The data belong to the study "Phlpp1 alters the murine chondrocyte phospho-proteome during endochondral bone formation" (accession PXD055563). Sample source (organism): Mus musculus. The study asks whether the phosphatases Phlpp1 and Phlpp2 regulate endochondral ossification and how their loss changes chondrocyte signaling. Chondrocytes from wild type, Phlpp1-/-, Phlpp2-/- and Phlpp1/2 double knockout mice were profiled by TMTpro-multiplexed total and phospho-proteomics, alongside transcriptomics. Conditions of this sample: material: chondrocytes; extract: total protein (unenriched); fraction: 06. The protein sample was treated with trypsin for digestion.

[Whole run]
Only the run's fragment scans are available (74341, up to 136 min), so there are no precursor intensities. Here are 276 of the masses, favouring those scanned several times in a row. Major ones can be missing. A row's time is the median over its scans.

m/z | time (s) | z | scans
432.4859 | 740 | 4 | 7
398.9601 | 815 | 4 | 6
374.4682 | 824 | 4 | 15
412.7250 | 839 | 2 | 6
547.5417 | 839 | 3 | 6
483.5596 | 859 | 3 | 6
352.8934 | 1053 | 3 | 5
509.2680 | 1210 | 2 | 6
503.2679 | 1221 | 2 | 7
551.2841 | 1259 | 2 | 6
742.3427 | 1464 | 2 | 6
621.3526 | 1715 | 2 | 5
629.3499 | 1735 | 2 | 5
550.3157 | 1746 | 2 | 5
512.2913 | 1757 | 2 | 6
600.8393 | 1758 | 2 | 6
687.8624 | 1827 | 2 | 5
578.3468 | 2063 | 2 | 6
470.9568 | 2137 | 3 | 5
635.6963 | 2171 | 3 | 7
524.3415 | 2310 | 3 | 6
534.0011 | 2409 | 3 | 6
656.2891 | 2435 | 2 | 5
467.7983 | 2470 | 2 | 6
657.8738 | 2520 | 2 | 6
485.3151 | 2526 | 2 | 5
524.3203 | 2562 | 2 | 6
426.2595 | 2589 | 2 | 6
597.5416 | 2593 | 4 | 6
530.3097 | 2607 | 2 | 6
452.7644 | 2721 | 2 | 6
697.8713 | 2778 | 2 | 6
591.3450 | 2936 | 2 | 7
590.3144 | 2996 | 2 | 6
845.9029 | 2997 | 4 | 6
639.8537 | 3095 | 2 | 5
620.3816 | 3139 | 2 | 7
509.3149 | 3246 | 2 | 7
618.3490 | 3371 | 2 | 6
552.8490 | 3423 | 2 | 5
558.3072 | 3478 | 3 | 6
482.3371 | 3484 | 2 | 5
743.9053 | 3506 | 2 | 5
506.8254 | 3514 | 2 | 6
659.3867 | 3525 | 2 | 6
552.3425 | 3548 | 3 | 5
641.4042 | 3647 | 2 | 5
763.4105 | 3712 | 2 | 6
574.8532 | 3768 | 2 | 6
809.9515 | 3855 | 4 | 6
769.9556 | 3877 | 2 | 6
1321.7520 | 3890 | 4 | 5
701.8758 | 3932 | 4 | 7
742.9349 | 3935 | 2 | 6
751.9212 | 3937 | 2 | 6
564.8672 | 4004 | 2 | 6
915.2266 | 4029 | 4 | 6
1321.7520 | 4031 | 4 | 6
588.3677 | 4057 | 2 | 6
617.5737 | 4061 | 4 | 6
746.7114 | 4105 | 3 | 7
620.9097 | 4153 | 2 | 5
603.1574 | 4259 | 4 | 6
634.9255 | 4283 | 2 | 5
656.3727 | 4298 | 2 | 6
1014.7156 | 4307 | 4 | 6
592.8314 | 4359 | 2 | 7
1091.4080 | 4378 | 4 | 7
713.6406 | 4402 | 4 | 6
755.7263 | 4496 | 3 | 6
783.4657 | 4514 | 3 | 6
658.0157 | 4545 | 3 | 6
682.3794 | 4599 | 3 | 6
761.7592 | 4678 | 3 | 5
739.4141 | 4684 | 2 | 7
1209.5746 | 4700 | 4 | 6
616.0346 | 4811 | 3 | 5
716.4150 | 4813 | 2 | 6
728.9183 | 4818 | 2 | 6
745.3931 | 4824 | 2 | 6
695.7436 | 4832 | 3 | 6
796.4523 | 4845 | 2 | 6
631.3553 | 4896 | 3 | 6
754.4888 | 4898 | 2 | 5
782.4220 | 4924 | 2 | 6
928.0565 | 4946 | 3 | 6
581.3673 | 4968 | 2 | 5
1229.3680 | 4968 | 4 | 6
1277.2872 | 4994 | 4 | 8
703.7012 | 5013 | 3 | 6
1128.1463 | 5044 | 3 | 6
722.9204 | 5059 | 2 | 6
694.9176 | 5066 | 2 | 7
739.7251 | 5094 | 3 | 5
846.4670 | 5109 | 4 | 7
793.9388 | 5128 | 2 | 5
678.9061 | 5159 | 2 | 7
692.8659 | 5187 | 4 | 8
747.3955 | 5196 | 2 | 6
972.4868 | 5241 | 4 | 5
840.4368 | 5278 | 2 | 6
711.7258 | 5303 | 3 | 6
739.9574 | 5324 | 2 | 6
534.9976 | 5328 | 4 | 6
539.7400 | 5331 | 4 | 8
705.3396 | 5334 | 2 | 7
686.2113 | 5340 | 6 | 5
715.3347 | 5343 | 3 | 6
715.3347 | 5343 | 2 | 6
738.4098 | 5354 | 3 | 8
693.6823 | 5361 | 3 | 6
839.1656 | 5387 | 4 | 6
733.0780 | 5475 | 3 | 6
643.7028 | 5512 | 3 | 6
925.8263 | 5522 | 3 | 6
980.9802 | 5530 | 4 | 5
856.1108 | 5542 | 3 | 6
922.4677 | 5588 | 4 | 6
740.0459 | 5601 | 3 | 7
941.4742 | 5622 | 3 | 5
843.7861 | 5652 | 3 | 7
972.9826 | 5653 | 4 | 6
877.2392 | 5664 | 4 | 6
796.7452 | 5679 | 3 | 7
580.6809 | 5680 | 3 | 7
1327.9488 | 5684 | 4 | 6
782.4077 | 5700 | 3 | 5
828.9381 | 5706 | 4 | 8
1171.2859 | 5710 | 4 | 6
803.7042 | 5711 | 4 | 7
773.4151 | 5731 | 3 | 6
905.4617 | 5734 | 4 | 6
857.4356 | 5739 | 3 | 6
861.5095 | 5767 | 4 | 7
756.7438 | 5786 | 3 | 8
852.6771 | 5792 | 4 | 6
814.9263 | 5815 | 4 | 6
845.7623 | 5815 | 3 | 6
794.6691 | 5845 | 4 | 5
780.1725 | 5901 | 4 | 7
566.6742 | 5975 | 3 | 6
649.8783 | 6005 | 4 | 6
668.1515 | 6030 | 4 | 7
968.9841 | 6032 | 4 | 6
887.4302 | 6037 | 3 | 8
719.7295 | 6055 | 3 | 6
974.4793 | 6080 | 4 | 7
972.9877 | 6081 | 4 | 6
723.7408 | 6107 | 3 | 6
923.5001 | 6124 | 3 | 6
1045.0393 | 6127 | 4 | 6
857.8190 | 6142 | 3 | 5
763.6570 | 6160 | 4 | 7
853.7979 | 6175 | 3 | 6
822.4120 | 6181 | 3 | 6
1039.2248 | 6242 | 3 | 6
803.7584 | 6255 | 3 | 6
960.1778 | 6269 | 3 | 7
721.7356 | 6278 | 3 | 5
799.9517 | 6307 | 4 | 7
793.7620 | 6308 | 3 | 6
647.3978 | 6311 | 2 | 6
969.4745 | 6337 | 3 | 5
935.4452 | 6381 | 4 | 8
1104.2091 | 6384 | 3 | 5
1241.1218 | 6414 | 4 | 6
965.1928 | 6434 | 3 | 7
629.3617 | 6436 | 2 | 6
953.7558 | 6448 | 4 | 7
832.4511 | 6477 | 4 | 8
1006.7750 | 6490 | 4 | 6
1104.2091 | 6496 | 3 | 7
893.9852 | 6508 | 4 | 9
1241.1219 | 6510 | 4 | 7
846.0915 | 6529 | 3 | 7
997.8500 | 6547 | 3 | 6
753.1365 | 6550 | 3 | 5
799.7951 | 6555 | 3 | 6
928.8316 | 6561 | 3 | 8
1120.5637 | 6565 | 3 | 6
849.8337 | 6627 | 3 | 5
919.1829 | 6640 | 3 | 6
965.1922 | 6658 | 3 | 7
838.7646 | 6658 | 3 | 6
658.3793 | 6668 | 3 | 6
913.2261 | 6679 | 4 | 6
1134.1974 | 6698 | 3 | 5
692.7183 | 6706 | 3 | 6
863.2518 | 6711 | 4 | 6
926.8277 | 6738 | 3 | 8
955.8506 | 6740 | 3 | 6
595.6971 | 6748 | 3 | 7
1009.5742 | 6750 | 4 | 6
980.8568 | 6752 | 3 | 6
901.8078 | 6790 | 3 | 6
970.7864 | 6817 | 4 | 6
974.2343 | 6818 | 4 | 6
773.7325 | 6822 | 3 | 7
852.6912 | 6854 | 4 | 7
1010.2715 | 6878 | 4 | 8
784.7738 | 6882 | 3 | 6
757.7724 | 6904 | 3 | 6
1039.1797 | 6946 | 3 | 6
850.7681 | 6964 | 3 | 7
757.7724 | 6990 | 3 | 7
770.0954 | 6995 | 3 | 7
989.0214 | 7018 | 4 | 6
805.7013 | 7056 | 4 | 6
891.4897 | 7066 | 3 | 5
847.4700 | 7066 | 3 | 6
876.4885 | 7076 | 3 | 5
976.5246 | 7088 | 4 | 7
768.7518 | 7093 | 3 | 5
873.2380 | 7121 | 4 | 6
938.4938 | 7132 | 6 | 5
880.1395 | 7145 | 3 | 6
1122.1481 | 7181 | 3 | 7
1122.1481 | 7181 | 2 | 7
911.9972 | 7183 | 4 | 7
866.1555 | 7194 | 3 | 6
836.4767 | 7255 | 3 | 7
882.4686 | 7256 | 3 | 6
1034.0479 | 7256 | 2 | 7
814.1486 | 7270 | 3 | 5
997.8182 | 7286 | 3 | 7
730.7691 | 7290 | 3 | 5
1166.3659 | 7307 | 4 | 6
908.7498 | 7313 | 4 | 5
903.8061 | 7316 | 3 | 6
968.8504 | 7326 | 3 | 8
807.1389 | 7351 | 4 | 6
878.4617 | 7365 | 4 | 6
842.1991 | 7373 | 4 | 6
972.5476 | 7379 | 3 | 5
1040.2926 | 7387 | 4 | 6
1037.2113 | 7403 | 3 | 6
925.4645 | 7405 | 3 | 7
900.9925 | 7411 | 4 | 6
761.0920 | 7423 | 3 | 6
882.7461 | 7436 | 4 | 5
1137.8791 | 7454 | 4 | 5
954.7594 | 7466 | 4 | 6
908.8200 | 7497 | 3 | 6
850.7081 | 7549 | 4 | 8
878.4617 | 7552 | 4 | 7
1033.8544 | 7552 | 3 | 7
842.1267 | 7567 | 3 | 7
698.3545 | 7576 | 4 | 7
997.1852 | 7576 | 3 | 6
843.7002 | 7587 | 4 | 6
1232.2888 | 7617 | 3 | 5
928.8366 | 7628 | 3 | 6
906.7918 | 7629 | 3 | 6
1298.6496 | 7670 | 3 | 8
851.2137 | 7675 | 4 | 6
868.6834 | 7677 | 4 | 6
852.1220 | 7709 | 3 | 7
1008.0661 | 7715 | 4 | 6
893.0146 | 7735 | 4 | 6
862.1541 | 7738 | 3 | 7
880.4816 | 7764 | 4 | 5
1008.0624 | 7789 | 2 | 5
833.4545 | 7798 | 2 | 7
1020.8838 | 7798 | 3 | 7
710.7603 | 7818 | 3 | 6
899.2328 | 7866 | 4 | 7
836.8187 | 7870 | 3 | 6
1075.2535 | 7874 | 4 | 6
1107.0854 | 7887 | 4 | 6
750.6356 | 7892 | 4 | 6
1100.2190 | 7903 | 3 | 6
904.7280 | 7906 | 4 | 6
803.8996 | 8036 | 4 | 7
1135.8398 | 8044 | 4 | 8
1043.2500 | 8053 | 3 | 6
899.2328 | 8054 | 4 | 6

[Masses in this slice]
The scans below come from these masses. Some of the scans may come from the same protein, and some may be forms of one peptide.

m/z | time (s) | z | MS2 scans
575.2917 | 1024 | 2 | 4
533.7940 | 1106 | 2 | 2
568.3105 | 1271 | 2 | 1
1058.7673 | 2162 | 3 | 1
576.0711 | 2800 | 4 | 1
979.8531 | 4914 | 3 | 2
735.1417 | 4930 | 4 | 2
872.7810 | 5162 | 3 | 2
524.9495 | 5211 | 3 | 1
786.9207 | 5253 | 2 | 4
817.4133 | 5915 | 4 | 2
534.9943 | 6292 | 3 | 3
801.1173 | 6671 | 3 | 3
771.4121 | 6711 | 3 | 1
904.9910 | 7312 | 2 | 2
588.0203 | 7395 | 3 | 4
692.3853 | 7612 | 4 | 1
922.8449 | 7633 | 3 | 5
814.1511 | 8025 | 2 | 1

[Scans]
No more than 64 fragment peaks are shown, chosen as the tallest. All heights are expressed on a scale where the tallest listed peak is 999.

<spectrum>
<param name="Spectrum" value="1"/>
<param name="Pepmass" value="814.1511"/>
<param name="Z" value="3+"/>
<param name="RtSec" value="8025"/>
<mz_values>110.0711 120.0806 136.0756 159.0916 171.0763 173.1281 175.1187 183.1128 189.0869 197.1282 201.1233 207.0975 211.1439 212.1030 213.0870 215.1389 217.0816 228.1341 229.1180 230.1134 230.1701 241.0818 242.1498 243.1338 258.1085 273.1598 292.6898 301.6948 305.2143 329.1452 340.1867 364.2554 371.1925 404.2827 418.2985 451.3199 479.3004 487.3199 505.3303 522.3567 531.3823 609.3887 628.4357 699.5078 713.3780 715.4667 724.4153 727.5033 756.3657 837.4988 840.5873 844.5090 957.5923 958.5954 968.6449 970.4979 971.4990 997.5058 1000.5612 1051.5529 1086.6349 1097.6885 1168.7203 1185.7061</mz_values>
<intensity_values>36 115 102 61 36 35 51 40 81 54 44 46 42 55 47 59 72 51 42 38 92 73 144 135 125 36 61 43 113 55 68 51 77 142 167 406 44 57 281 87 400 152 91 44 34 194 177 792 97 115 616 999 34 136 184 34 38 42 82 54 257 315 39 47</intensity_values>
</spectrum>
First choice: (+304.21)-LLPVLQEALSAYLDSAK(+304.21) with an M+1 precursor 0.99
Assignments:
mz,ion
136.0756,immonium Y
173.1281,internal-LS-CO
183.1128,internal-LS-H2O
197.1282,internal-PV
201.1233,internal-LS
211.1439,internal-LP
229.1180,internal-LD
230.1134,internal-QE-CO
242.1498,internal-LQ
258.1085,internal-QE
305.2143,cleaved tag
329.1452,internal-QEA
371.1925,internal-LQE
418.2985,b1+
451.3199,y1+
505.3303,y2-NH3+
522.3567,y2+
531.3823,b2+
609.3887,y3+
628.4357,b3+
699.5078,a4+
724.4153,y4+
727.5033,b4+
837.4988,y5+
840.5873,b5+
968.6449,b6+
1000.5612,y6+
1097.6885,b7+
1168.7203,b8+

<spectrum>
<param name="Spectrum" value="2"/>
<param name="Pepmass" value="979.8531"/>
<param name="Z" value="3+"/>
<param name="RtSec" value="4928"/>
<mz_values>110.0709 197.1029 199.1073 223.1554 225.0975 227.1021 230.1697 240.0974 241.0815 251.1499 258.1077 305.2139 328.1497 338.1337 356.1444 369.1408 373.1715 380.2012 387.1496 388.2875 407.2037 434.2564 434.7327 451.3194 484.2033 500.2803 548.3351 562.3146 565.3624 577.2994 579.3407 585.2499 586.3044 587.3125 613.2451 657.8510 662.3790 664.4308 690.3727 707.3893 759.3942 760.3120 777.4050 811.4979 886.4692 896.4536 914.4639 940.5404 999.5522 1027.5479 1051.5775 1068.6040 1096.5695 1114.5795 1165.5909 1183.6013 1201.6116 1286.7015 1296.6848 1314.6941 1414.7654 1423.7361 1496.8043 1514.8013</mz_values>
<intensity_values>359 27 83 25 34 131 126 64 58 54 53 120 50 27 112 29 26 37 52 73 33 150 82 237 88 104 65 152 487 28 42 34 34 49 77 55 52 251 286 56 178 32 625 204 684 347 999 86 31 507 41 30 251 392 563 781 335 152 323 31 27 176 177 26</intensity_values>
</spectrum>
First choice: (+304.21)-EQQSHLSSIVTPEEQEFVNK(+304.21) 0.99
Assignments:
mz,ion
110.0709,immonium H
197.1029,internal-SH-CO
199.1073,internal-TP
223.1554,internal-HL-CO
225.0975,internal-SH
227.1021,internal-PE
240.0974,internal-EQ-H2O
251.1499,internal-HL
258.1077,internal-EQ
305.2139,cleaved tag
328.1497,internal-TPE
338.1337,internal-PEE-H2O
356.1444,internal-PEE
369.1408,internal-EEQ-H2O
387.1496,internal-EEQ
434.2564,b1+
451.3194,y1+
484.2033,internal-PEEQ
548.3351,y2-NH3+
562.3146,b2+
565.3624,y2+
613.2451,internal-PEEQE
657.8510,b9++
662.3790,a3+
664.4308,y3+
690.3727,b3+
707.3893,b10++
759.3942,b4-H2O+
760.3120,internal-PEEQEF
777.4050,b4+
811.4979,y4+
886.4692,a5+
896.4536,b5-H2O+
914.4639,b5+
940.5404,y5+
999.5522,a6+
1027.5479,b6+
1051.5775,y6-NH3+
1068.6040,y6+
1096.5695,b7-H2O+
1114.5795,b7+
1183.6013,b8-H2O+
1201.6116,b8+
1286.7015,a9+
1296.6848,b9-H2O+
1314.6941,b9+
1423.7361,y9+
1496.8043,b11-H2O+
1514.8013,b11+

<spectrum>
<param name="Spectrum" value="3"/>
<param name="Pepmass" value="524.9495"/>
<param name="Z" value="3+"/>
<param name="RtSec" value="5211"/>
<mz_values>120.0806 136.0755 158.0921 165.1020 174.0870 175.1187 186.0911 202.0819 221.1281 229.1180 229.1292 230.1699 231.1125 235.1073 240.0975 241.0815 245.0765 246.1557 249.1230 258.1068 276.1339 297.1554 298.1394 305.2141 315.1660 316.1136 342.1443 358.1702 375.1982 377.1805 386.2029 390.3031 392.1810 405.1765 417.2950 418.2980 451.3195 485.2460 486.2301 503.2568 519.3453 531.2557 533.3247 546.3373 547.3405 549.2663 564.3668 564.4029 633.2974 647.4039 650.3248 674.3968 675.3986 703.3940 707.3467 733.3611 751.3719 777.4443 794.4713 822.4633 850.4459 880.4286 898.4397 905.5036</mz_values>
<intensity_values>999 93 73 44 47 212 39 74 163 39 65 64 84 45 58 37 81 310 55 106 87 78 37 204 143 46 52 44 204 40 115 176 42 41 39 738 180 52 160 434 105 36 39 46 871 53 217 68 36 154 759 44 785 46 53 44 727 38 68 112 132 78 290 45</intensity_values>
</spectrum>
First choice: (+304.21)-LEQFTFQEAR 0.99
Assignments:
mz,ion
120.0806,immonium F
158.0921,y1-NH3+
175.1187,y1+
221.1281,internal-FT-CO
229.1292,y2-NH3+
231.1125,internal-FT-H2O
240.0975,internal-EQ-H2O
246.1557,y2+
249.1230,internal-FT
258.1068,internal-EQ
276.1339,internal-QF
305.2141,cleaved tag
358.1702,y3-NH3+
375.1982,y3+
377.1805,internal-QFT
390.3031,a1+
405.1765,internal-EQF
418.2980,b1+
485.2460,y4-H2O+
486.2301,y4-NH3+
503.2568,y4+
519.3453,a2+
547.3405,b2+
633.2974,y5-NH3+
647.4039,a3+
650.3248,y5+
675.3986,b3+
733.3611,y6-H2O+
751.3719,y6+
794.4713,a4+
822.4633,b4+
880.4286,y7-H2O+
898.4397,y7+
905.5036,b5-H2O+

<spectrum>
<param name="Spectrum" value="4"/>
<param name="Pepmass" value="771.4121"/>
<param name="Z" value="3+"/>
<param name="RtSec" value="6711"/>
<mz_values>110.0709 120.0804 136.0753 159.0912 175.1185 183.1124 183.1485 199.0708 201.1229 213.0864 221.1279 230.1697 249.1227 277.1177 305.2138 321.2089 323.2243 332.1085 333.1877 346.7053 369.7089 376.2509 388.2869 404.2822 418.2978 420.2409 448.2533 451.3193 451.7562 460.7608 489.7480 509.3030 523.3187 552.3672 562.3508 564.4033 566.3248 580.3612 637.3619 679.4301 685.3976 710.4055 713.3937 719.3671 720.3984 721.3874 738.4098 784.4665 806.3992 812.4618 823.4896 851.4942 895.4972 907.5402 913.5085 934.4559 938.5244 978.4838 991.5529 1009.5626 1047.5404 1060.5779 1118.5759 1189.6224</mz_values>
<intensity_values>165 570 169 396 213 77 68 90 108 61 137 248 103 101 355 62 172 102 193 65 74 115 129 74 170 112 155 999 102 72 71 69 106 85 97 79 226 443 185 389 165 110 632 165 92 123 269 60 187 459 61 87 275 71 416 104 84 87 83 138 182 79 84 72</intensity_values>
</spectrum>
First choice: (+304.21)-GFGFVTFESEDIVEK(+304.21) 0.98
Assignments:
mz,ion
120.0804,immonium F
183.1124,internal-VT-H2O
201.1229,internal-VT
221.1279,internal-TF-CO
249.1227,internal-TF
277.1177,internal-FE
305.2138,cleaved tag
332.1085,internal-SED
451.3193,y1+
509.3030,b2+
562.3508,y2-H2O+
566.3248,b3+
580.3612,y2+
679.4301,y3+
685.3976,a4+
713.3937,b4+
784.4665,a5+
812.4618,b5+
895.4972,b6-H2O+
907.5402,y5+
913.5085,b6+
1060.5779,b7+
1189.6224,b8+

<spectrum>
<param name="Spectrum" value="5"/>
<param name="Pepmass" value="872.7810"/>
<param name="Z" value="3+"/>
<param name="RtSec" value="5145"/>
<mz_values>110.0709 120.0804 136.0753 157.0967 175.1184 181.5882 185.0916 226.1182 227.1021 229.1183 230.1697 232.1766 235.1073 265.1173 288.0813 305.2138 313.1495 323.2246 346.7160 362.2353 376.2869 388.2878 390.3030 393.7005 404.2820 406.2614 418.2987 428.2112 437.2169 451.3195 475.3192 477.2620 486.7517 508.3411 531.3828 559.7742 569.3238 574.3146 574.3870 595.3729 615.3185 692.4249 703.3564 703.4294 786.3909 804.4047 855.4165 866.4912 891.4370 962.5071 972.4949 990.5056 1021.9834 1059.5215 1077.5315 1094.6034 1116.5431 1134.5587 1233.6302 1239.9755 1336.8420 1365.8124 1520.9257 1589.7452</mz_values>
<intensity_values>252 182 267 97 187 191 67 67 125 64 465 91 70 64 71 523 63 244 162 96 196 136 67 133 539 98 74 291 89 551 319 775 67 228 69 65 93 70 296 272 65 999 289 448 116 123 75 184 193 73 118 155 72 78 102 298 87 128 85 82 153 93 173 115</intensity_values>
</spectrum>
First choice: (+304.21)-GDPETSVSGVGDDFSGLPSGK(+304.21) 0.99
Assignments:
mz,ion
120.0804,immonium F
288.0813,internal-GDD
305.2138,cleaved tag
346.7160,y4++
362.2353,b1+
451.3195,y1+
477.2620,b2+
508.3411,y2+
574.3146,b3+
595.3729,y3+
692.4249,y4+
703.3564,b4+
786.3909,b5-H2O+
804.4047,b5+
891.4370,b6+
962.5071,a7+
972.4949,b7-H2O+
990.5056,b7+
1059.5215,b8-H2O+
1077.5315,b8+
1116.5431,b9-H2O+
1134.5587,b9+
1233.6302,b10+

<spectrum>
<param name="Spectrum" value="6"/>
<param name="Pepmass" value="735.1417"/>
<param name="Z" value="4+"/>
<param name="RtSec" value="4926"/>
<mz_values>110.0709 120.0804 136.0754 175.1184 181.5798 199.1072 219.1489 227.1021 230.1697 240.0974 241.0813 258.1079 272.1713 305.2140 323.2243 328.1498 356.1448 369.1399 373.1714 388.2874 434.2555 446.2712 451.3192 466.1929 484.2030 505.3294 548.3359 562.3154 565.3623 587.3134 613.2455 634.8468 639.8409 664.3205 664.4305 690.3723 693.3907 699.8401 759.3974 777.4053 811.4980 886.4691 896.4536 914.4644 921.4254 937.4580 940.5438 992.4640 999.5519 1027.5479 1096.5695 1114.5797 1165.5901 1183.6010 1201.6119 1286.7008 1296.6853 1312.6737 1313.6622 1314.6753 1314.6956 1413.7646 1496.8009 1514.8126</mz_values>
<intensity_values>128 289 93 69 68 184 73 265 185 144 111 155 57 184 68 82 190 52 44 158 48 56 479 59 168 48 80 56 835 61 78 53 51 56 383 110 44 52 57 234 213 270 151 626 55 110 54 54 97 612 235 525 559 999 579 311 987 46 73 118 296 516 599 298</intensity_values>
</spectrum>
The same neutral mass as scan 2, at another charge and at about the same time. Shared peaks include scan 2's b8+, b9+, b11+, y1+, y2+, y3+, y4+ and y5+.
First choice: (+304.21)-EQQSHLSSIVTPEEQEFVNK(+304.21) 0.99
Assignments:
mz,ion
110.0709,immonium H
120.0804,immonium F
199.1072,internal-TP
227.1021,internal-PE
240.0974,internal-EQ-H2O
258.1079,internal-EQ
305.2140,cleaved tag
328.1498,internal-TPE
356.1448,internal-PEE
434.2555,b1+
451.3192,y1+
484.2030,internal-PEEQ
548.3359,y2-NH3+
562.3154,b2+
565.3623,y2+
613.2455,internal-PEEQE
664.4305,y3+
690.3723,b3+
759.3974,b4-H2O+
777.4053,b4+
811.4980,y4+
886.4691,a5+
896.4536,b5-H2O+
914.4644,b5+
940.5438,y5+
999.5519,a6+
1027.5479,b6+
1096.5695,b7-H2O+
1114.5797,b7+
1183.6010,b8-H2O+
1201.6119,b8+
1286.7008,a9+
1296.6853,b9-H2O+
1314.6956,b9+
1413.7646,b10+
1496.8009,b11-H2O+
1514.8126,b11+
Looks chimeric with: (+304.21)-FSPDGELYASGSEDGTLR (3+, m/z 735.69): y1+ 175.1184, y4+ 446.2712, y9+ 921.4254, b6+ 937.4580, y10+ 992.4640

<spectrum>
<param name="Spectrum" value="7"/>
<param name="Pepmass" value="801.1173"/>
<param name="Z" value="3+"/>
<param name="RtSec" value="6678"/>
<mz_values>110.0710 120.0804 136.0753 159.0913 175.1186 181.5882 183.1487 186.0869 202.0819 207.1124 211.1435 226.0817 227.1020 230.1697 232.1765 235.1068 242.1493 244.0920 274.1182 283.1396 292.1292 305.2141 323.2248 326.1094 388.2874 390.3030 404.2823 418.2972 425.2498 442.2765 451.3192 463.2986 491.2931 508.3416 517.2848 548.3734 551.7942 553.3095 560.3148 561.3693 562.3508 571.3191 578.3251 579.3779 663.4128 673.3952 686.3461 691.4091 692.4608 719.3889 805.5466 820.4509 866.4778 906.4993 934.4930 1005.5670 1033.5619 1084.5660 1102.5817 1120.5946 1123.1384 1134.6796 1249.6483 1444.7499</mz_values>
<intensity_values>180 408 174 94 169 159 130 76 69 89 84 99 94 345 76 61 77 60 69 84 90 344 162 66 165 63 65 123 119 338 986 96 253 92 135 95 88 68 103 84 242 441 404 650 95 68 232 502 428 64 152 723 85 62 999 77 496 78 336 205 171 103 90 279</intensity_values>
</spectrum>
First choice: (+304.21)-WSIENVSFGSGGALLQK(+304.21) 0.99
Assignments:
mz,ion
120.0804,immonium F
159.0913,immonium W
186.0869,internal-GGA
202.0819,internal-GSG
207.1124,internal-SF-CO
226.0817,internal-EN-H2O
235.1068,internal-SF
242.1493,internal-LQ
244.0920,internal-EN
274.1182,internal-SFG-H2O
292.1292,internal-SFG
305.2141,cleaved tag
451.3192,y1+
463.2986,a1+
491.2931,b1+
560.3148,b2-H2O+
561.3693,y2-H2O+
562.3508,y2-NH3+
578.3251,b2+
579.3779,y2+
663.4128,a3+
673.3952,b3-H2O+
691.4091,b3+
692.4608,y3+
805.5466,y4+
820.4509,b4+
906.4993,a5+
934.4930,b5+
1005.5670,a6+
1033.5619,b6+
1102.5817,b7-H2O+
1120.5946,b7+
1134.6796,y9+
1249.6483,b8-H2O+

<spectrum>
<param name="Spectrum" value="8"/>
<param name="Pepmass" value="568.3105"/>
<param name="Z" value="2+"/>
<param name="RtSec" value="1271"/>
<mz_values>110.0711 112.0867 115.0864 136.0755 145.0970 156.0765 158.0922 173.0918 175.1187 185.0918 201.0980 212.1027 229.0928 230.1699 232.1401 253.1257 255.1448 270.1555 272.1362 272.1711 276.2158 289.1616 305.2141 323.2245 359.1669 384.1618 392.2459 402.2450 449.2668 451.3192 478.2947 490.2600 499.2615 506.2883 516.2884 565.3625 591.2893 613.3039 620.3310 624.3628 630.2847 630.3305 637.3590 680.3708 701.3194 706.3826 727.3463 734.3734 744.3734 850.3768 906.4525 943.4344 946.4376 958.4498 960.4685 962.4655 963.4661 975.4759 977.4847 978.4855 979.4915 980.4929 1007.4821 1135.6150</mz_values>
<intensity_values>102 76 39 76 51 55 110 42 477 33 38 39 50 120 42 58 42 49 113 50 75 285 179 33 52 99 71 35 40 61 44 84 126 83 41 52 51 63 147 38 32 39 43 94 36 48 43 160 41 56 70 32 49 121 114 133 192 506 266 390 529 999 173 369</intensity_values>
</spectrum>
First choice: (+304.21)-SNNNLNR 0.99
Assignments:
mz,ion
112.0867,immonium R-NH3
158.0922,y1-NH3+
175.1187,y1+
272.1362,y2-NH3+
289.1616,y2+
305.2141,cleaved tag
392.2459,b1+
402.2450,y3+
478.2947,a2+
499.2615,y4-NH3+
506.2883,b2+
516.2884,y4+
613.3039,y5-NH3+
620.3310,b3+
630.3305,y5+
706.3826,a4+
727.3463,y6-NH3+
734.3734,b4+
744.3734,y6+
1135.6150,precursor+

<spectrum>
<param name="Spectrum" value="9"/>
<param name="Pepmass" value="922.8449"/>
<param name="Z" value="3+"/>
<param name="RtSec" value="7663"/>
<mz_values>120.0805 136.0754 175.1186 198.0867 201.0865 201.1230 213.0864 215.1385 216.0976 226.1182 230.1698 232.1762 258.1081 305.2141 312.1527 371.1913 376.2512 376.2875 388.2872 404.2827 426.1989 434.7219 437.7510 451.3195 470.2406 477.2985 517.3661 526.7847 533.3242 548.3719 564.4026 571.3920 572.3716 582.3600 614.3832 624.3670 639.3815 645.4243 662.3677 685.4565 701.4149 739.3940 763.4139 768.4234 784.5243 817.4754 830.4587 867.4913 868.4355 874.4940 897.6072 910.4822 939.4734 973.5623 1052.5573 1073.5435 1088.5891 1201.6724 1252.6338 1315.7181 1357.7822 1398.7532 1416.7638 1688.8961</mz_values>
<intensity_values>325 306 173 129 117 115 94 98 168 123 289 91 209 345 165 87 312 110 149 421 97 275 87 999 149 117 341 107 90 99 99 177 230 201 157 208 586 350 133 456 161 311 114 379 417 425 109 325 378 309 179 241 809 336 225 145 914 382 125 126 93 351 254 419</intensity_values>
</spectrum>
First choice: (+304.21)-VIQGDGVDINTLQEIVEGMK(+304.21) 0.99
Assignments:
mz,ion
198.0867,internal-NT-H2O
215.1385,internal-TL
216.0976,internal-NT
258.1081,internal-QE
305.2141,cleaved tag
371.1913,internal-LQE
376.2875,a1+
404.2827,b1+
451.3195,y1+
517.3661,b2+
582.3600,y2+
639.3815,y3+
645.4243,b3+
768.4234,y4+
817.4754,b5+
867.4913,y5+
874.4940,b6+
973.5623,b7+
1052.5573,y17-H2O++
1088.5891,b8+
1201.6724,b9+
1315.7181,b10+
1398.7532,b11-H2O+
1416.7638,b11+

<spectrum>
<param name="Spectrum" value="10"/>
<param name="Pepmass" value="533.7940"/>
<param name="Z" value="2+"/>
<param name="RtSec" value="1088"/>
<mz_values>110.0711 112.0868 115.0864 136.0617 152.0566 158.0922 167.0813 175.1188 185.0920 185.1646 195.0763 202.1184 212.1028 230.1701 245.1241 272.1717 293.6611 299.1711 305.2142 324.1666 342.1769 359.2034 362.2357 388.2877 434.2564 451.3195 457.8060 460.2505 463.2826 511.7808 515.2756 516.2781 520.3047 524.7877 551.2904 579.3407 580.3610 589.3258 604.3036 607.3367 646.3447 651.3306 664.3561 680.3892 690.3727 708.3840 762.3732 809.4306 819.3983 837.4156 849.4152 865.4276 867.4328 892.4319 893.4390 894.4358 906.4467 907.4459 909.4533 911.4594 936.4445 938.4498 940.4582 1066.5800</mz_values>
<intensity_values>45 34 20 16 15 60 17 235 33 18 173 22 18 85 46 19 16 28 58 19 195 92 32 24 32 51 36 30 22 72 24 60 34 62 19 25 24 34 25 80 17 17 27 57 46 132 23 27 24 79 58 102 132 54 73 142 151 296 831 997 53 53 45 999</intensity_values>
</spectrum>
First choice: (+304.21)-GTGSTPSR 0.99
Assignments:
mz,ion
112.0868,immonium R-NH3
158.0922,y1-NH3+
175.1188,y1+
245.1241,y2-NH3+
305.2142,cleaved tag
342.1769,y3-NH3+
359.2034,y3+
362.2357,b1+
460.2505,y4+
463.2826,b2+
520.3047,b3+
524.7877,precursor-H2O++
579.3407,a4+
589.3258,b4-H2O+
604.3036,y6+
607.3367,b4+
680.3892,a5+
690.3727,b5-H2O+
708.3840,b5+
1066.5800,precursor+

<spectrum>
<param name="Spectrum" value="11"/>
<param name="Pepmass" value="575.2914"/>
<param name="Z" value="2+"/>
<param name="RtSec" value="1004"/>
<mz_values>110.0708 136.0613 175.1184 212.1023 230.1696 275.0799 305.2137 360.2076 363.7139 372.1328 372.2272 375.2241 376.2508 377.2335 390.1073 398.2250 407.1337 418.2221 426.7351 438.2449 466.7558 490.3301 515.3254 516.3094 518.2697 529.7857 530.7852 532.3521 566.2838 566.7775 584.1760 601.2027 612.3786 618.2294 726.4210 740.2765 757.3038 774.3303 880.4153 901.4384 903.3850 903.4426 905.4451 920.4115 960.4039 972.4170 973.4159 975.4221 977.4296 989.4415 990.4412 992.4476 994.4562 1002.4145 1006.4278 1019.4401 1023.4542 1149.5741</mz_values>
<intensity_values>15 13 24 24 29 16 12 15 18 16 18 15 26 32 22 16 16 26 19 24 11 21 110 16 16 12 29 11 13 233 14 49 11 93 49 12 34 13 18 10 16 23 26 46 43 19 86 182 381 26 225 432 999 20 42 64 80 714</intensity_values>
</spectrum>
First choice: (+304.21)-ARPNC(+57.02)GGN 0.35
Assignments:
mz,ion
305.2137,cleaved tag
363.7139,b4-NH3++
372.2272,b4++
376.2508,b1+
390.1073,y4-NH3+
407.1337,y4+
515.3254,b2-NH3+
532.3521,b2+
566.2838,precursor-H2O++
566.7775,precursor-NH3++
601.2027,y6-NH3+
612.3786,b3-NH3+
618.2294,y6+
726.4210,b4-NH3+
757.3038,y7-NH3+
774.3303,y7+
1149.5741,precursor+

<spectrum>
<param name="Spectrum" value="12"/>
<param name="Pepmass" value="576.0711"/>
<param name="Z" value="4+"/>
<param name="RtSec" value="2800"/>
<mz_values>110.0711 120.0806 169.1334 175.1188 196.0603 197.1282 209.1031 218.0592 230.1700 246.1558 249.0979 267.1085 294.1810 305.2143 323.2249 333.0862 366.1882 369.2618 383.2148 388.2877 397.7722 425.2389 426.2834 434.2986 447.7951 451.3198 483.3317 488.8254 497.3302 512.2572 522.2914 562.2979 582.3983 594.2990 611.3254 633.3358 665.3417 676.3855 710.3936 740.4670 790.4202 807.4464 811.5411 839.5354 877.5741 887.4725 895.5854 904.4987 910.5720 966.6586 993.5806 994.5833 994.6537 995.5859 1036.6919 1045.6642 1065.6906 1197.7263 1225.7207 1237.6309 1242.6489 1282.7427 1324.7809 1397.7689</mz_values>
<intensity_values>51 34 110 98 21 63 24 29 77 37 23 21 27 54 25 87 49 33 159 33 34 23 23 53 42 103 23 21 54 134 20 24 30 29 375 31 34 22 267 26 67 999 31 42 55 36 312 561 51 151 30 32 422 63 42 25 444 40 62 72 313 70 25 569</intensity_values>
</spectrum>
First choice: (+304.21)-K(+304.21)GTVAC(+57.02)GDPPVVEHAR 0.99
Assignments:
mz,ion
110.0711,immonium H
169.1334,internal-PV-CO
175.1188,y1+
197.1282,internal-PV
209.1031,internal-HA
218.0592,internal-C(+57.02)G
246.1558,y2+
249.0979,internal-EH-H2O
267.1085,internal-EH
294.1810,internal-PPV
305.2143,cleaved tag
333.0862,internal-C(+57.02)GD
366.1882,y3-NH3+
369.2618,b1++
383.2148,y3+
397.7722,b2++
425.2389,internal-PVVE
488.8254,b4-H2O++
512.2572,y4+
522.2914,internal-PPVVE
562.2979,internal-PVVEH
594.2990,y5-NH3+
611.3254,y5+
633.3358,internal-PVVEHA
710.3936,y6+
790.4202,y7-NH3+
807.4464,y7+
877.5741,b3-H2O+
887.4725,y8-NH3+
895.5854,b3+
904.4987,y8+
966.6586,a4+
994.6537,b4+
1065.6906,b5+
1197.7263,a6+
1225.7207,b6+
1282.7427,b7+
1397.7689,b8+

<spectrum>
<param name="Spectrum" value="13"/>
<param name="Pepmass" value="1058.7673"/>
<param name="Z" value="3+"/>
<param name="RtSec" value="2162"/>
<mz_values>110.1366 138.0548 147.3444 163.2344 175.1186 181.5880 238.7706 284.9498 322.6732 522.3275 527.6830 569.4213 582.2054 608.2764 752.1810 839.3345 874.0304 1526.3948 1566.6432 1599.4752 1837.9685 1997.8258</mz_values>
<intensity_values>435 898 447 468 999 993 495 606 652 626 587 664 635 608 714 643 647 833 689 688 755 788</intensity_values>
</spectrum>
First choice: no peptide assigned

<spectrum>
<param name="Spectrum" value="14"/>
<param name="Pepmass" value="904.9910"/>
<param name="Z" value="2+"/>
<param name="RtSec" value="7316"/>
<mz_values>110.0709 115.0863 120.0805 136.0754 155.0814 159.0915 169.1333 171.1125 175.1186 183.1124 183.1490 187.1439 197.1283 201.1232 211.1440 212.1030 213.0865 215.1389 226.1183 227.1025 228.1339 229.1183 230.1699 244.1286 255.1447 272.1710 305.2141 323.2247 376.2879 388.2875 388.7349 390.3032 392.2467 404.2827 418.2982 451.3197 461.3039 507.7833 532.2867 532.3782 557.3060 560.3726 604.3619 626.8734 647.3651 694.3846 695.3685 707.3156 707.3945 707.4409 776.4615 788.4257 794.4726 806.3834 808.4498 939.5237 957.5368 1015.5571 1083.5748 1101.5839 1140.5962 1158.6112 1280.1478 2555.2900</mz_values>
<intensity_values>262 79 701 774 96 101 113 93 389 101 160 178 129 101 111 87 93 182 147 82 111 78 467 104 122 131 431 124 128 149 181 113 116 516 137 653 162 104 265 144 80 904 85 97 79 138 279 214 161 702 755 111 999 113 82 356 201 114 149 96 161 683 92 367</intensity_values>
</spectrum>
First choice: (+304.21)-VGVFSYGSGLAATLY 0.99
Assignments:
mz,ion
120.0805,immonium F
136.0754,immonium Y
171.1125,internal-GL
187.1439,internal-TL-CO
197.1283,internal-TL-H2O
215.1389,internal-TL
226.1183,internal-AAT-H2O
244.1286,internal-AAT
305.2141,cleaved tag
376.2879,a1+
404.2827,b1+
461.3039,b2+
532.3782,a3+
560.3726,b3+
707.4409,b4+
776.4615,b5-H2O+
794.4726,b5+
939.5237,b6-H2O+
957.5368,b6+
1083.5748,b8-H2O+
1101.5839,b8+
1140.5962,b9-H2O+
1158.6112,b9+

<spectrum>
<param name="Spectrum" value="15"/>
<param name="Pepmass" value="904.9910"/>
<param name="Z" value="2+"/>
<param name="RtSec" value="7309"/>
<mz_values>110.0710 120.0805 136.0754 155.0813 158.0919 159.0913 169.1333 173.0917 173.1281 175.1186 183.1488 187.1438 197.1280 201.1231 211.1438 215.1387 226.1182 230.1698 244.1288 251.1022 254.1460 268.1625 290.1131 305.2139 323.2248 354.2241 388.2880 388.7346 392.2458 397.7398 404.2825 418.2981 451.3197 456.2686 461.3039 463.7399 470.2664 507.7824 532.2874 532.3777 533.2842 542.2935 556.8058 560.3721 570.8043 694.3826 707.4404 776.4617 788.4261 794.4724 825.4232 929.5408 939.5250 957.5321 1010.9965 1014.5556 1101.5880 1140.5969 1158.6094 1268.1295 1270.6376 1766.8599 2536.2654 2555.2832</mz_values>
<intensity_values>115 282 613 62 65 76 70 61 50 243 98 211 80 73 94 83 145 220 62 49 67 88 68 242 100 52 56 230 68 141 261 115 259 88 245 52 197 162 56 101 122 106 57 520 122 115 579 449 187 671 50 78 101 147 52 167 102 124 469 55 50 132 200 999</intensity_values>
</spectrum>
Same precursor as scan 14 and at about the same time. The peaks in common include that scan's b1+, b2+, b3+, b4+, b5+, b6+, b8+ and b9+.
First choice: (+304.21)-VGVFSYGSGLAATLY 0.99
Assignments:
mz,ion
120.0805,immonium F
136.0754,immonium Y
155.0813,internal-AT-H2O
173.0917,internal-AT
187.1438,internal-TL-CO
197.1280,internal-TL-H2O
215.1387,internal-TL
226.1182,internal-AAT-H2O
244.1288,internal-AAT
251.1022,internal-SY
305.2139,cleaved tag
404.2825,b1+
461.3039,b2+
532.3777,a3+
560.3721,b3+
707.4404,b4+
776.4617,b5-H2O+
794.4724,b5+
929.5408,a6+
939.5250,b6-H2O+
957.5321,b6+
1014.5556,b7+
1101.5880,b8+
1140.5969,b9-H2O+
1158.6094,b9+

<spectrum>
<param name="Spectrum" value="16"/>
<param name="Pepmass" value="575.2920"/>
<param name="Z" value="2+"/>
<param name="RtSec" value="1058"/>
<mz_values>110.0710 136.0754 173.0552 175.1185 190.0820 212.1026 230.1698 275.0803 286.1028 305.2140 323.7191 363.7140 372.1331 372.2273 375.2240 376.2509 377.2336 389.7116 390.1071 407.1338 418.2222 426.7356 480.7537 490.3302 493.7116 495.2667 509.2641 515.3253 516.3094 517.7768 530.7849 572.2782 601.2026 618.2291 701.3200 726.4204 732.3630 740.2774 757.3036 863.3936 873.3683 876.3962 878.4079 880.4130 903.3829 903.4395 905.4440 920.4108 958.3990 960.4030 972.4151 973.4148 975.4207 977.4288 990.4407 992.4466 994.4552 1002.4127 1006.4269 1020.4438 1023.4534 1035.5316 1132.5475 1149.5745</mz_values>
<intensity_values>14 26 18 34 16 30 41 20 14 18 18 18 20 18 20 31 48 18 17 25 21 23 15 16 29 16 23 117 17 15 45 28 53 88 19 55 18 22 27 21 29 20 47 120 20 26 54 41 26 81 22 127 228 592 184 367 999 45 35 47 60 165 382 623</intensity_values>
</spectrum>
First choice: (+304.21)-ARPNC(+57.02)GGN 0.80
Assignments:
mz,ion
173.0552,y2-NH3+
190.0820,y2+
305.2140,cleaved tag
363.7140,b4-NH3++
372.2273,b4++
376.2509,b1+
390.1071,y4-NH3+
407.1338,y4+
480.7537,b6++
509.2641,b7++
515.3253,b2-NH3+
601.2026,y6-NH3+
618.2291,y6+
726.4204,b4-NH3+
757.3036,y7-NH3+
1149.5745,precursor+

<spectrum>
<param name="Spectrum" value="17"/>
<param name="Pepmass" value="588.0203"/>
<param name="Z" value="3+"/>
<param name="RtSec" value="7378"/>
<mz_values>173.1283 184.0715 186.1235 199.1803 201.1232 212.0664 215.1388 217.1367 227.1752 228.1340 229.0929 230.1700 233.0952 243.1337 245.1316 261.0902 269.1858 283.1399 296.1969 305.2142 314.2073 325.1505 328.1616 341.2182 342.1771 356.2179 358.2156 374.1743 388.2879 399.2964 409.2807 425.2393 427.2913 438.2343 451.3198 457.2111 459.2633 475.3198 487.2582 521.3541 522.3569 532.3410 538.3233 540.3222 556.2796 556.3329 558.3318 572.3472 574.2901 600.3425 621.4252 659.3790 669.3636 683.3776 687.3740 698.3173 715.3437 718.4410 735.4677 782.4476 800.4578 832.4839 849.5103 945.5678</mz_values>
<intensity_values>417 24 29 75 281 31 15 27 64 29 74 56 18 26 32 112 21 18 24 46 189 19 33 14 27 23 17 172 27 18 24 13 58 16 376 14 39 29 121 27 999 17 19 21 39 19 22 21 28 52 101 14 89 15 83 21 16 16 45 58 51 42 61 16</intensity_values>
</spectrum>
First choice: TVLIMELINNVAK(+304.21) 0.99
Assignments:
mz,ion
173.1283,a2+
199.1803,internal-LI-CO
201.1232,b2+
215.1388,internal-EL-CO
217.1367,internal-IM-CO
227.1752,internal-LI
228.1340,internal-IN
229.0929,internal-NN
233.0952,internal-ME-CO
243.1337,internal-EL
245.1316,internal-IM
261.0902,internal-ME
296.1969,b3-H2O+
305.2142,cleaved tag
314.2073,b3+
328.1616,internal-NNV
341.2182,internal-LIN
342.1771,internal-INN
356.2179,internal-ELI
358.2156,internal-LIM
374.1743,internal-IME
399.2964,a4+
409.2807,b4-H2O+
427.2913,b4+
451.3198,y1+
487.2582,internal-LIME
522.3569,y2+
540.3222,b5-H2O+
558.3318,b5+
621.4252,y3+
659.3790,y9-H2O++
669.3636,b6-H2O+
687.3740,b6+
718.4410,y4-NH3+
735.4677,y4+
782.4476,b7-H2O+
800.4578,b7+
832.4839,y5-NH3+
849.5103,y5+
945.5678,y6-NH3+

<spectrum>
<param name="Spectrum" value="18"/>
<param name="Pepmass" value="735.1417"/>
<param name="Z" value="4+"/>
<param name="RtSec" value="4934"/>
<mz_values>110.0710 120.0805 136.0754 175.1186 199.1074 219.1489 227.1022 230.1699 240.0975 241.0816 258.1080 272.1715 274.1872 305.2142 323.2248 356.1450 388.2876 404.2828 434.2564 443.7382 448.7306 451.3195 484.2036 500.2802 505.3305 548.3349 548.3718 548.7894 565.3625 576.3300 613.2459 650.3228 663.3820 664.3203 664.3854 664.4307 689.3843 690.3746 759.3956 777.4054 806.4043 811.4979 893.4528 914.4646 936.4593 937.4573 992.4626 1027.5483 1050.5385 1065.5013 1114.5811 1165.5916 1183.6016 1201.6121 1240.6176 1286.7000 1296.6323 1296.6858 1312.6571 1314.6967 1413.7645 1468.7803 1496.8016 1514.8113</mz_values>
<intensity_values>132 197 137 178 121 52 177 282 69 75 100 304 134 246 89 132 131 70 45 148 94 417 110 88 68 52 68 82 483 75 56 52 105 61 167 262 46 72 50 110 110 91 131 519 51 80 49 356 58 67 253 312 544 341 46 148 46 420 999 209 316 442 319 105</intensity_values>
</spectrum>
The same precursor as scan 6 and at about the same time. The peaks in common include scan 6's b8+, b9+, b10+, b11+, y1+, y2+, y3+ and y4+.
First choice: (+304.21)-EQQSHLSSIVTPEEQEFVNK(+304.21) 0.99
Assignments:
mz,ion
110.0710,immonium H
120.0805,immonium F
199.1074,internal-TP
227.1022,internal-PE
240.0975,internal-EQ-H2O
258.1080,internal-EQ
305.2142,cleaved tag
356.1450,internal-PEE
434.2564,b1+
448.7306,b5-H2O++
451.3195,y1+
484.2036,internal-PEEQ
548.3349,y2-NH3+
548.7894,b7-H2O++
565.3625,y2+
613.2459,internal-PEEQE
664.4307,y3+
690.3746,b3+
759.3956,b4-H2O+
777.4054,b4+
811.4979,y4+
914.4646,b5+
1027.5483,b6+
1114.5811,b7+
1183.6016,b8-H2O+
1201.6121,b8+
1286.7000,a9+
1296.6858,b9-H2O+
1314.6967,b9+
1413.7645,b10+
1496.8016,b11-H2O+
1514.8113,b11+

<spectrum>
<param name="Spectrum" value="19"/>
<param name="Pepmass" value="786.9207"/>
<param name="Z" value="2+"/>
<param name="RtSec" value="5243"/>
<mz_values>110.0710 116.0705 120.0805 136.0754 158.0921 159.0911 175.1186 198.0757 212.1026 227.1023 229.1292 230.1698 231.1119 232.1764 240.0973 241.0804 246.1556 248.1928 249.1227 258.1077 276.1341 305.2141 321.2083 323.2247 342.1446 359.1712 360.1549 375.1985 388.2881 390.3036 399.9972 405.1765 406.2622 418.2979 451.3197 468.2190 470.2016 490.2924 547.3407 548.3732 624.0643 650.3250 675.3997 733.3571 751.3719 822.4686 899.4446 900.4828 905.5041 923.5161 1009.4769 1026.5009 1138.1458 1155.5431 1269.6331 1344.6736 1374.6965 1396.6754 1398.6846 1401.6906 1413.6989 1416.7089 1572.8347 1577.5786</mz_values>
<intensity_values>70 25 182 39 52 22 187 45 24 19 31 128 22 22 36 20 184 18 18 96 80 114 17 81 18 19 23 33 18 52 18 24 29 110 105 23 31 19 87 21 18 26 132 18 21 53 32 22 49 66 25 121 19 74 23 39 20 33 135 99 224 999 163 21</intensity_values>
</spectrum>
Same neutral mass as scan 3, in a different charge state. The peaks in common include that scan's b2+, b3+, b4+, y1+, y2+, y3+, y5+ and y6+.
First choice: (+304.21)-LEQFTFQEAR 0.99
Assignments:
mz,ion
120.0805,immonium F
158.0921,y1-NH3+
175.1186,y1+
229.1292,y2-NH3+
246.1556,y2+
305.2141,cleaved tag
375.1985,y3+
390.3036,a1+
405.1765,internal-EQF
418.2979,b1+
547.3407,b2+
650.3250,y5+
675.3997,b3+
733.3571,y6-H2O+
751.3719,y6+
822.4686,b4+
905.5041,b5-H2O+
923.5161,b5+
1009.4769,y8-NH3+
1026.5009,y8+
1155.5431,y9+
1572.8347,precursor+

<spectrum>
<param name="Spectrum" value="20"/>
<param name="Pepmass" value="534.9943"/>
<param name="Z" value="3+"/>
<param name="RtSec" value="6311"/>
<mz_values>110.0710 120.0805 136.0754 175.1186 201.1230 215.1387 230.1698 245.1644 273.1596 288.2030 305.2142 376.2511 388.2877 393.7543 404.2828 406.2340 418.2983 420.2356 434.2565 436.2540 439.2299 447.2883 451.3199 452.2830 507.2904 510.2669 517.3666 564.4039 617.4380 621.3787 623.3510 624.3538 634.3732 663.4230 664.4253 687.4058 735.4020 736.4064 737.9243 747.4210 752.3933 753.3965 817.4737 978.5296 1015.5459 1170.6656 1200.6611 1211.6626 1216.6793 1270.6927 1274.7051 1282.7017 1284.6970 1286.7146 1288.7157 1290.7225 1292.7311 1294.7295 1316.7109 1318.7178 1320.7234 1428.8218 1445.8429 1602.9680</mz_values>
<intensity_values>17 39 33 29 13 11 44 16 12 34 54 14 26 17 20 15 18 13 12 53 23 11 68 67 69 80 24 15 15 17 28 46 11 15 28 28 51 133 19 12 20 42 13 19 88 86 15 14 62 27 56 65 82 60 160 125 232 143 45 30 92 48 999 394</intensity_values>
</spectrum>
First choice: none found

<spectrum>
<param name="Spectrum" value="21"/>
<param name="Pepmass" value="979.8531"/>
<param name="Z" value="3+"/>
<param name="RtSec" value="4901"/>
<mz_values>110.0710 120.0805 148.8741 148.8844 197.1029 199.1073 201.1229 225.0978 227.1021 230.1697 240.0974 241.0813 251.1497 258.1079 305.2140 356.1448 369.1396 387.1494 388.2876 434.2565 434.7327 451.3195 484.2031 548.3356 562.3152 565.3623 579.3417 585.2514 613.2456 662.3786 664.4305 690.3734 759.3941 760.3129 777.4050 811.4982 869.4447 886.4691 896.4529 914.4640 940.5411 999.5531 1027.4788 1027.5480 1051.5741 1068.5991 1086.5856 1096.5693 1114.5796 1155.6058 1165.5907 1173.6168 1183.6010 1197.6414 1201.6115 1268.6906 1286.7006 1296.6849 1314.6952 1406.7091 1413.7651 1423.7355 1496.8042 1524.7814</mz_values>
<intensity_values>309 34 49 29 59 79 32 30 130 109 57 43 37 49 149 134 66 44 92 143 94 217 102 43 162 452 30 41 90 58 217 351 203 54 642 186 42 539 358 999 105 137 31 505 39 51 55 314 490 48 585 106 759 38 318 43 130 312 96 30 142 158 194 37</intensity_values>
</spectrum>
The same precursor as scan 2 and at about the same time. The peaks in common include scan 2's b9+, y1+, y2+, y3+, y4+, y5+, y6+ and y9+.
First choice: (+304.21)-EQQSHLSSIVTPEEQEFVNK(+304.21) 0.99
Assignments:
mz,ion
110.0710,immonium H
120.0805,immonium F
197.1029,internal-SH-CO
199.1073,internal-TP
201.1229,internal-LS
225.0978,internal-SH
227.1021,internal-PE
240.0974,internal-EQ-H2O
251.1497,internal-HL
258.1079,internal-EQ
305.2140,cleaved tag
356.1448,internal-PEE
369.1396,internal-EEQ-H2O
387.1494,internal-EEQ
434.2565,b1+
451.3195,y1+
484.2031,internal-PEEQ
548.3356,y2-NH3+
562.3152,b2+
565.3623,y2+
613.2456,internal-PEEQE
662.3786,a3+
664.4305,y3+
690.3734,b3+
759.3941,b4-H2O+
760.3129,internal-PEEQEF
777.4050,b4+
811.4982,y4+
886.4691,a5+
896.4529,b5-H2O+
914.4640,b5+
940.5411,y5+
999.5531,a6+
1027.5480,b6+
1051.5741,y6-NH3+
1068.5991,y6+
1086.5856,a7+
1096.5693,b7-H2O+
1114.5796,b7+
1173.6168,a8+
1183.6010,b8-H2O+
1197.6414,y7+
1201.6115,b8+
1286.7006,a9+
1296.6849,b9-H2O+
1314.6952,b9+
1406.7091,y9-NH3+
1413.7651,b10+
1423.7355,y9+
1496.8042,b11-H2O+
1524.7814,y10+

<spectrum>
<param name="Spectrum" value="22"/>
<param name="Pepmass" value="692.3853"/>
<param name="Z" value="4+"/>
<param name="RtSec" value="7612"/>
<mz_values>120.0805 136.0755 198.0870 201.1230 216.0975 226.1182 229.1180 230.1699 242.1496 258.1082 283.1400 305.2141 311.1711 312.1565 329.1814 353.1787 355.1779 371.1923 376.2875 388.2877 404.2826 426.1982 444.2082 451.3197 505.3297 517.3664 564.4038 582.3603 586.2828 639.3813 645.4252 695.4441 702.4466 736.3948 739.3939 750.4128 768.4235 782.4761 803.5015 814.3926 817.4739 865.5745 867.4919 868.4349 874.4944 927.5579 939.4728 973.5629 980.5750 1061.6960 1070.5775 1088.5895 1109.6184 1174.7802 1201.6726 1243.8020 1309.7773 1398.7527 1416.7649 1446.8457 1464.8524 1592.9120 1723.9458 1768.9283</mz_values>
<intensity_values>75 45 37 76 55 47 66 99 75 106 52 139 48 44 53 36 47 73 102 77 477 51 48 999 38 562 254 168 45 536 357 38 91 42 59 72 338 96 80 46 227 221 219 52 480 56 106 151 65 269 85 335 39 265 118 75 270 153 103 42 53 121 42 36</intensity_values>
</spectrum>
Same neutral mass as scan 9, at another charge. Shared peaks include scan 9's b8+, b9+, b11+, y1+, y2+, y3+, y4+ and y5+.
First choice: (+304.21)-VIQGDGVDINTLQEIVEGMK(+304.21) 0.99
Assignments:
mz,ion
198.0870,internal-NT-H2O
201.1230,internal-DI-CO
216.0975,internal-NT
229.1180,internal-DI
242.1496,internal-IQ
258.1082,internal-QE
305.2141,cleaved tag
311.1711,internal-INT-H2O
329.1814,internal-INT
353.1787,internal-LQE-H2O
371.1923,internal-LQE
376.2875,a1+
404.2826,b1+
444.2082,internal-DINT
451.3197,y1+
517.3664,b2+
582.3603,y2+
639.3813,y3+
645.4252,b3+
702.4466,b4+
750.4128,y4-H2O+
768.4235,y4+
817.4739,b5+
867.4919,y5+
874.4944,b6+
973.5629,b7+
980.5750,y6+
1070.5775,b8-H2O+
1088.5895,b8+
1109.6184,y7+
1201.6726,b9+
1398.7527,b11-H2O+
1416.7649,b11+
1768.9283,b14-H2O+

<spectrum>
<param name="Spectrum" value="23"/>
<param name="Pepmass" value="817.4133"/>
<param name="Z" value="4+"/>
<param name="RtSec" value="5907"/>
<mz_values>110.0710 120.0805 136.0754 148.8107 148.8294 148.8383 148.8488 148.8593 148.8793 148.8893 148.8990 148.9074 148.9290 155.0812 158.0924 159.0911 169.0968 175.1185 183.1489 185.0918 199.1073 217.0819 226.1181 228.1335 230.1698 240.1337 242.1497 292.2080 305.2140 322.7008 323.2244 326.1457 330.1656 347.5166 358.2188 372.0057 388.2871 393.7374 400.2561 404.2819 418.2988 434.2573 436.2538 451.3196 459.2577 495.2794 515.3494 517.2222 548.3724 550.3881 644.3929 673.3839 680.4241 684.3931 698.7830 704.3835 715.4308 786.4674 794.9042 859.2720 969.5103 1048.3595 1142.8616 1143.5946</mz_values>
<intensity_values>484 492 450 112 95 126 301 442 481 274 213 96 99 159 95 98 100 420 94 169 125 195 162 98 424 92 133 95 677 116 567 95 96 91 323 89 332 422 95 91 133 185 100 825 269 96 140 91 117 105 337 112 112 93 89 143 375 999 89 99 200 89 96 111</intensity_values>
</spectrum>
First choice: unknown

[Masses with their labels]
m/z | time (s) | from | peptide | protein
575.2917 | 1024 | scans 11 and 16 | (+304.21)-ARPNC(+57.02)GGN (uncertain) | Acan, if the peptide is right
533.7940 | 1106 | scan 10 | (+304.21)-GTGSTPSR | Msi1
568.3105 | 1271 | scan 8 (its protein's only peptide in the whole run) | (+304.21)-SNNNLNR | Jmjd1c (rests on one peptide)
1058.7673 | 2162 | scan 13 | no label | -
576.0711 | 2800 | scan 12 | (+304.21)-K(+304.21)GTVAC(+57.02)GDPPVVEHAR | Acan
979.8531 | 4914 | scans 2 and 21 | (+304.21)-EQQSHLSSIVTPEEQEFVNK(+304.21) | Acan
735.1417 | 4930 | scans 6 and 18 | (+304.21)-EQQSHLSSIVTPEEQEFVNK(+304.21) | Acan
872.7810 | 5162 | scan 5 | (+304.21)-GDPETSVSGVGDDFSGLPSGK(+304.21) | Acan
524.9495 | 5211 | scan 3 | (+304.21)-LEQFTFQEAR | Acan
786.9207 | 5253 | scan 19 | (+304.21)-LEQFTFQEAR | Acan
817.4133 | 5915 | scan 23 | no label | -
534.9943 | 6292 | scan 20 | no label | -
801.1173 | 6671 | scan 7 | (+304.21)-WSIENVSFGSGGALLQK(+304.21) | Nampt
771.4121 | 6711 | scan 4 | (+304.21)-GFGFVTFESEDIVEK(+304.21) | Msi1
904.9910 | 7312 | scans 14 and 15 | (+304.21)-VGVFSYGSGLAATLY | Hmgcs1
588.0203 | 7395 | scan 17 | TVLIMELINNVAK(+304.21) | Atp5f1b
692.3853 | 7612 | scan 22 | (+304.21)-VIQGDGVDINTLQEIVEGMK(+304.21) | Nampt
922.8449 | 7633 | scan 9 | (+304.21)-VIQGDGVDINTLQEIVEGMK(+304.21) | Nampt
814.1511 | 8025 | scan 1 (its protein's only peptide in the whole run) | (+304.21)-LLPVLQEALSAYLDSAK(+304.21) with an M+1 precursor | Prune1 (rests on one peptide)

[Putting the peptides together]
- Scans 2, 3, 5, 6, 12, 18, 19 and 21: 4 peptides of Aggrecan core protein (Acan, Q61282). These scans cover residues 595-604, 1172-1192, 1952-1971 and 2044-2059 of its 2132 residues. Scans 11 and 16 may belong here too.
- Scans 4 and 10: 2 peptides of RNA-binding protein Musashi homolog 1 (Msi1, F8WJA5). These scans cover residues 125-139 and 259-266 of its 325 residues.
- Scans 7, 9 and 22: 2 peptides of Nicotinamide phosphoribosyltransferase (Nampt, Q99KQ4). These scans cover residues 350-369 and 373-389 of its 491 residues.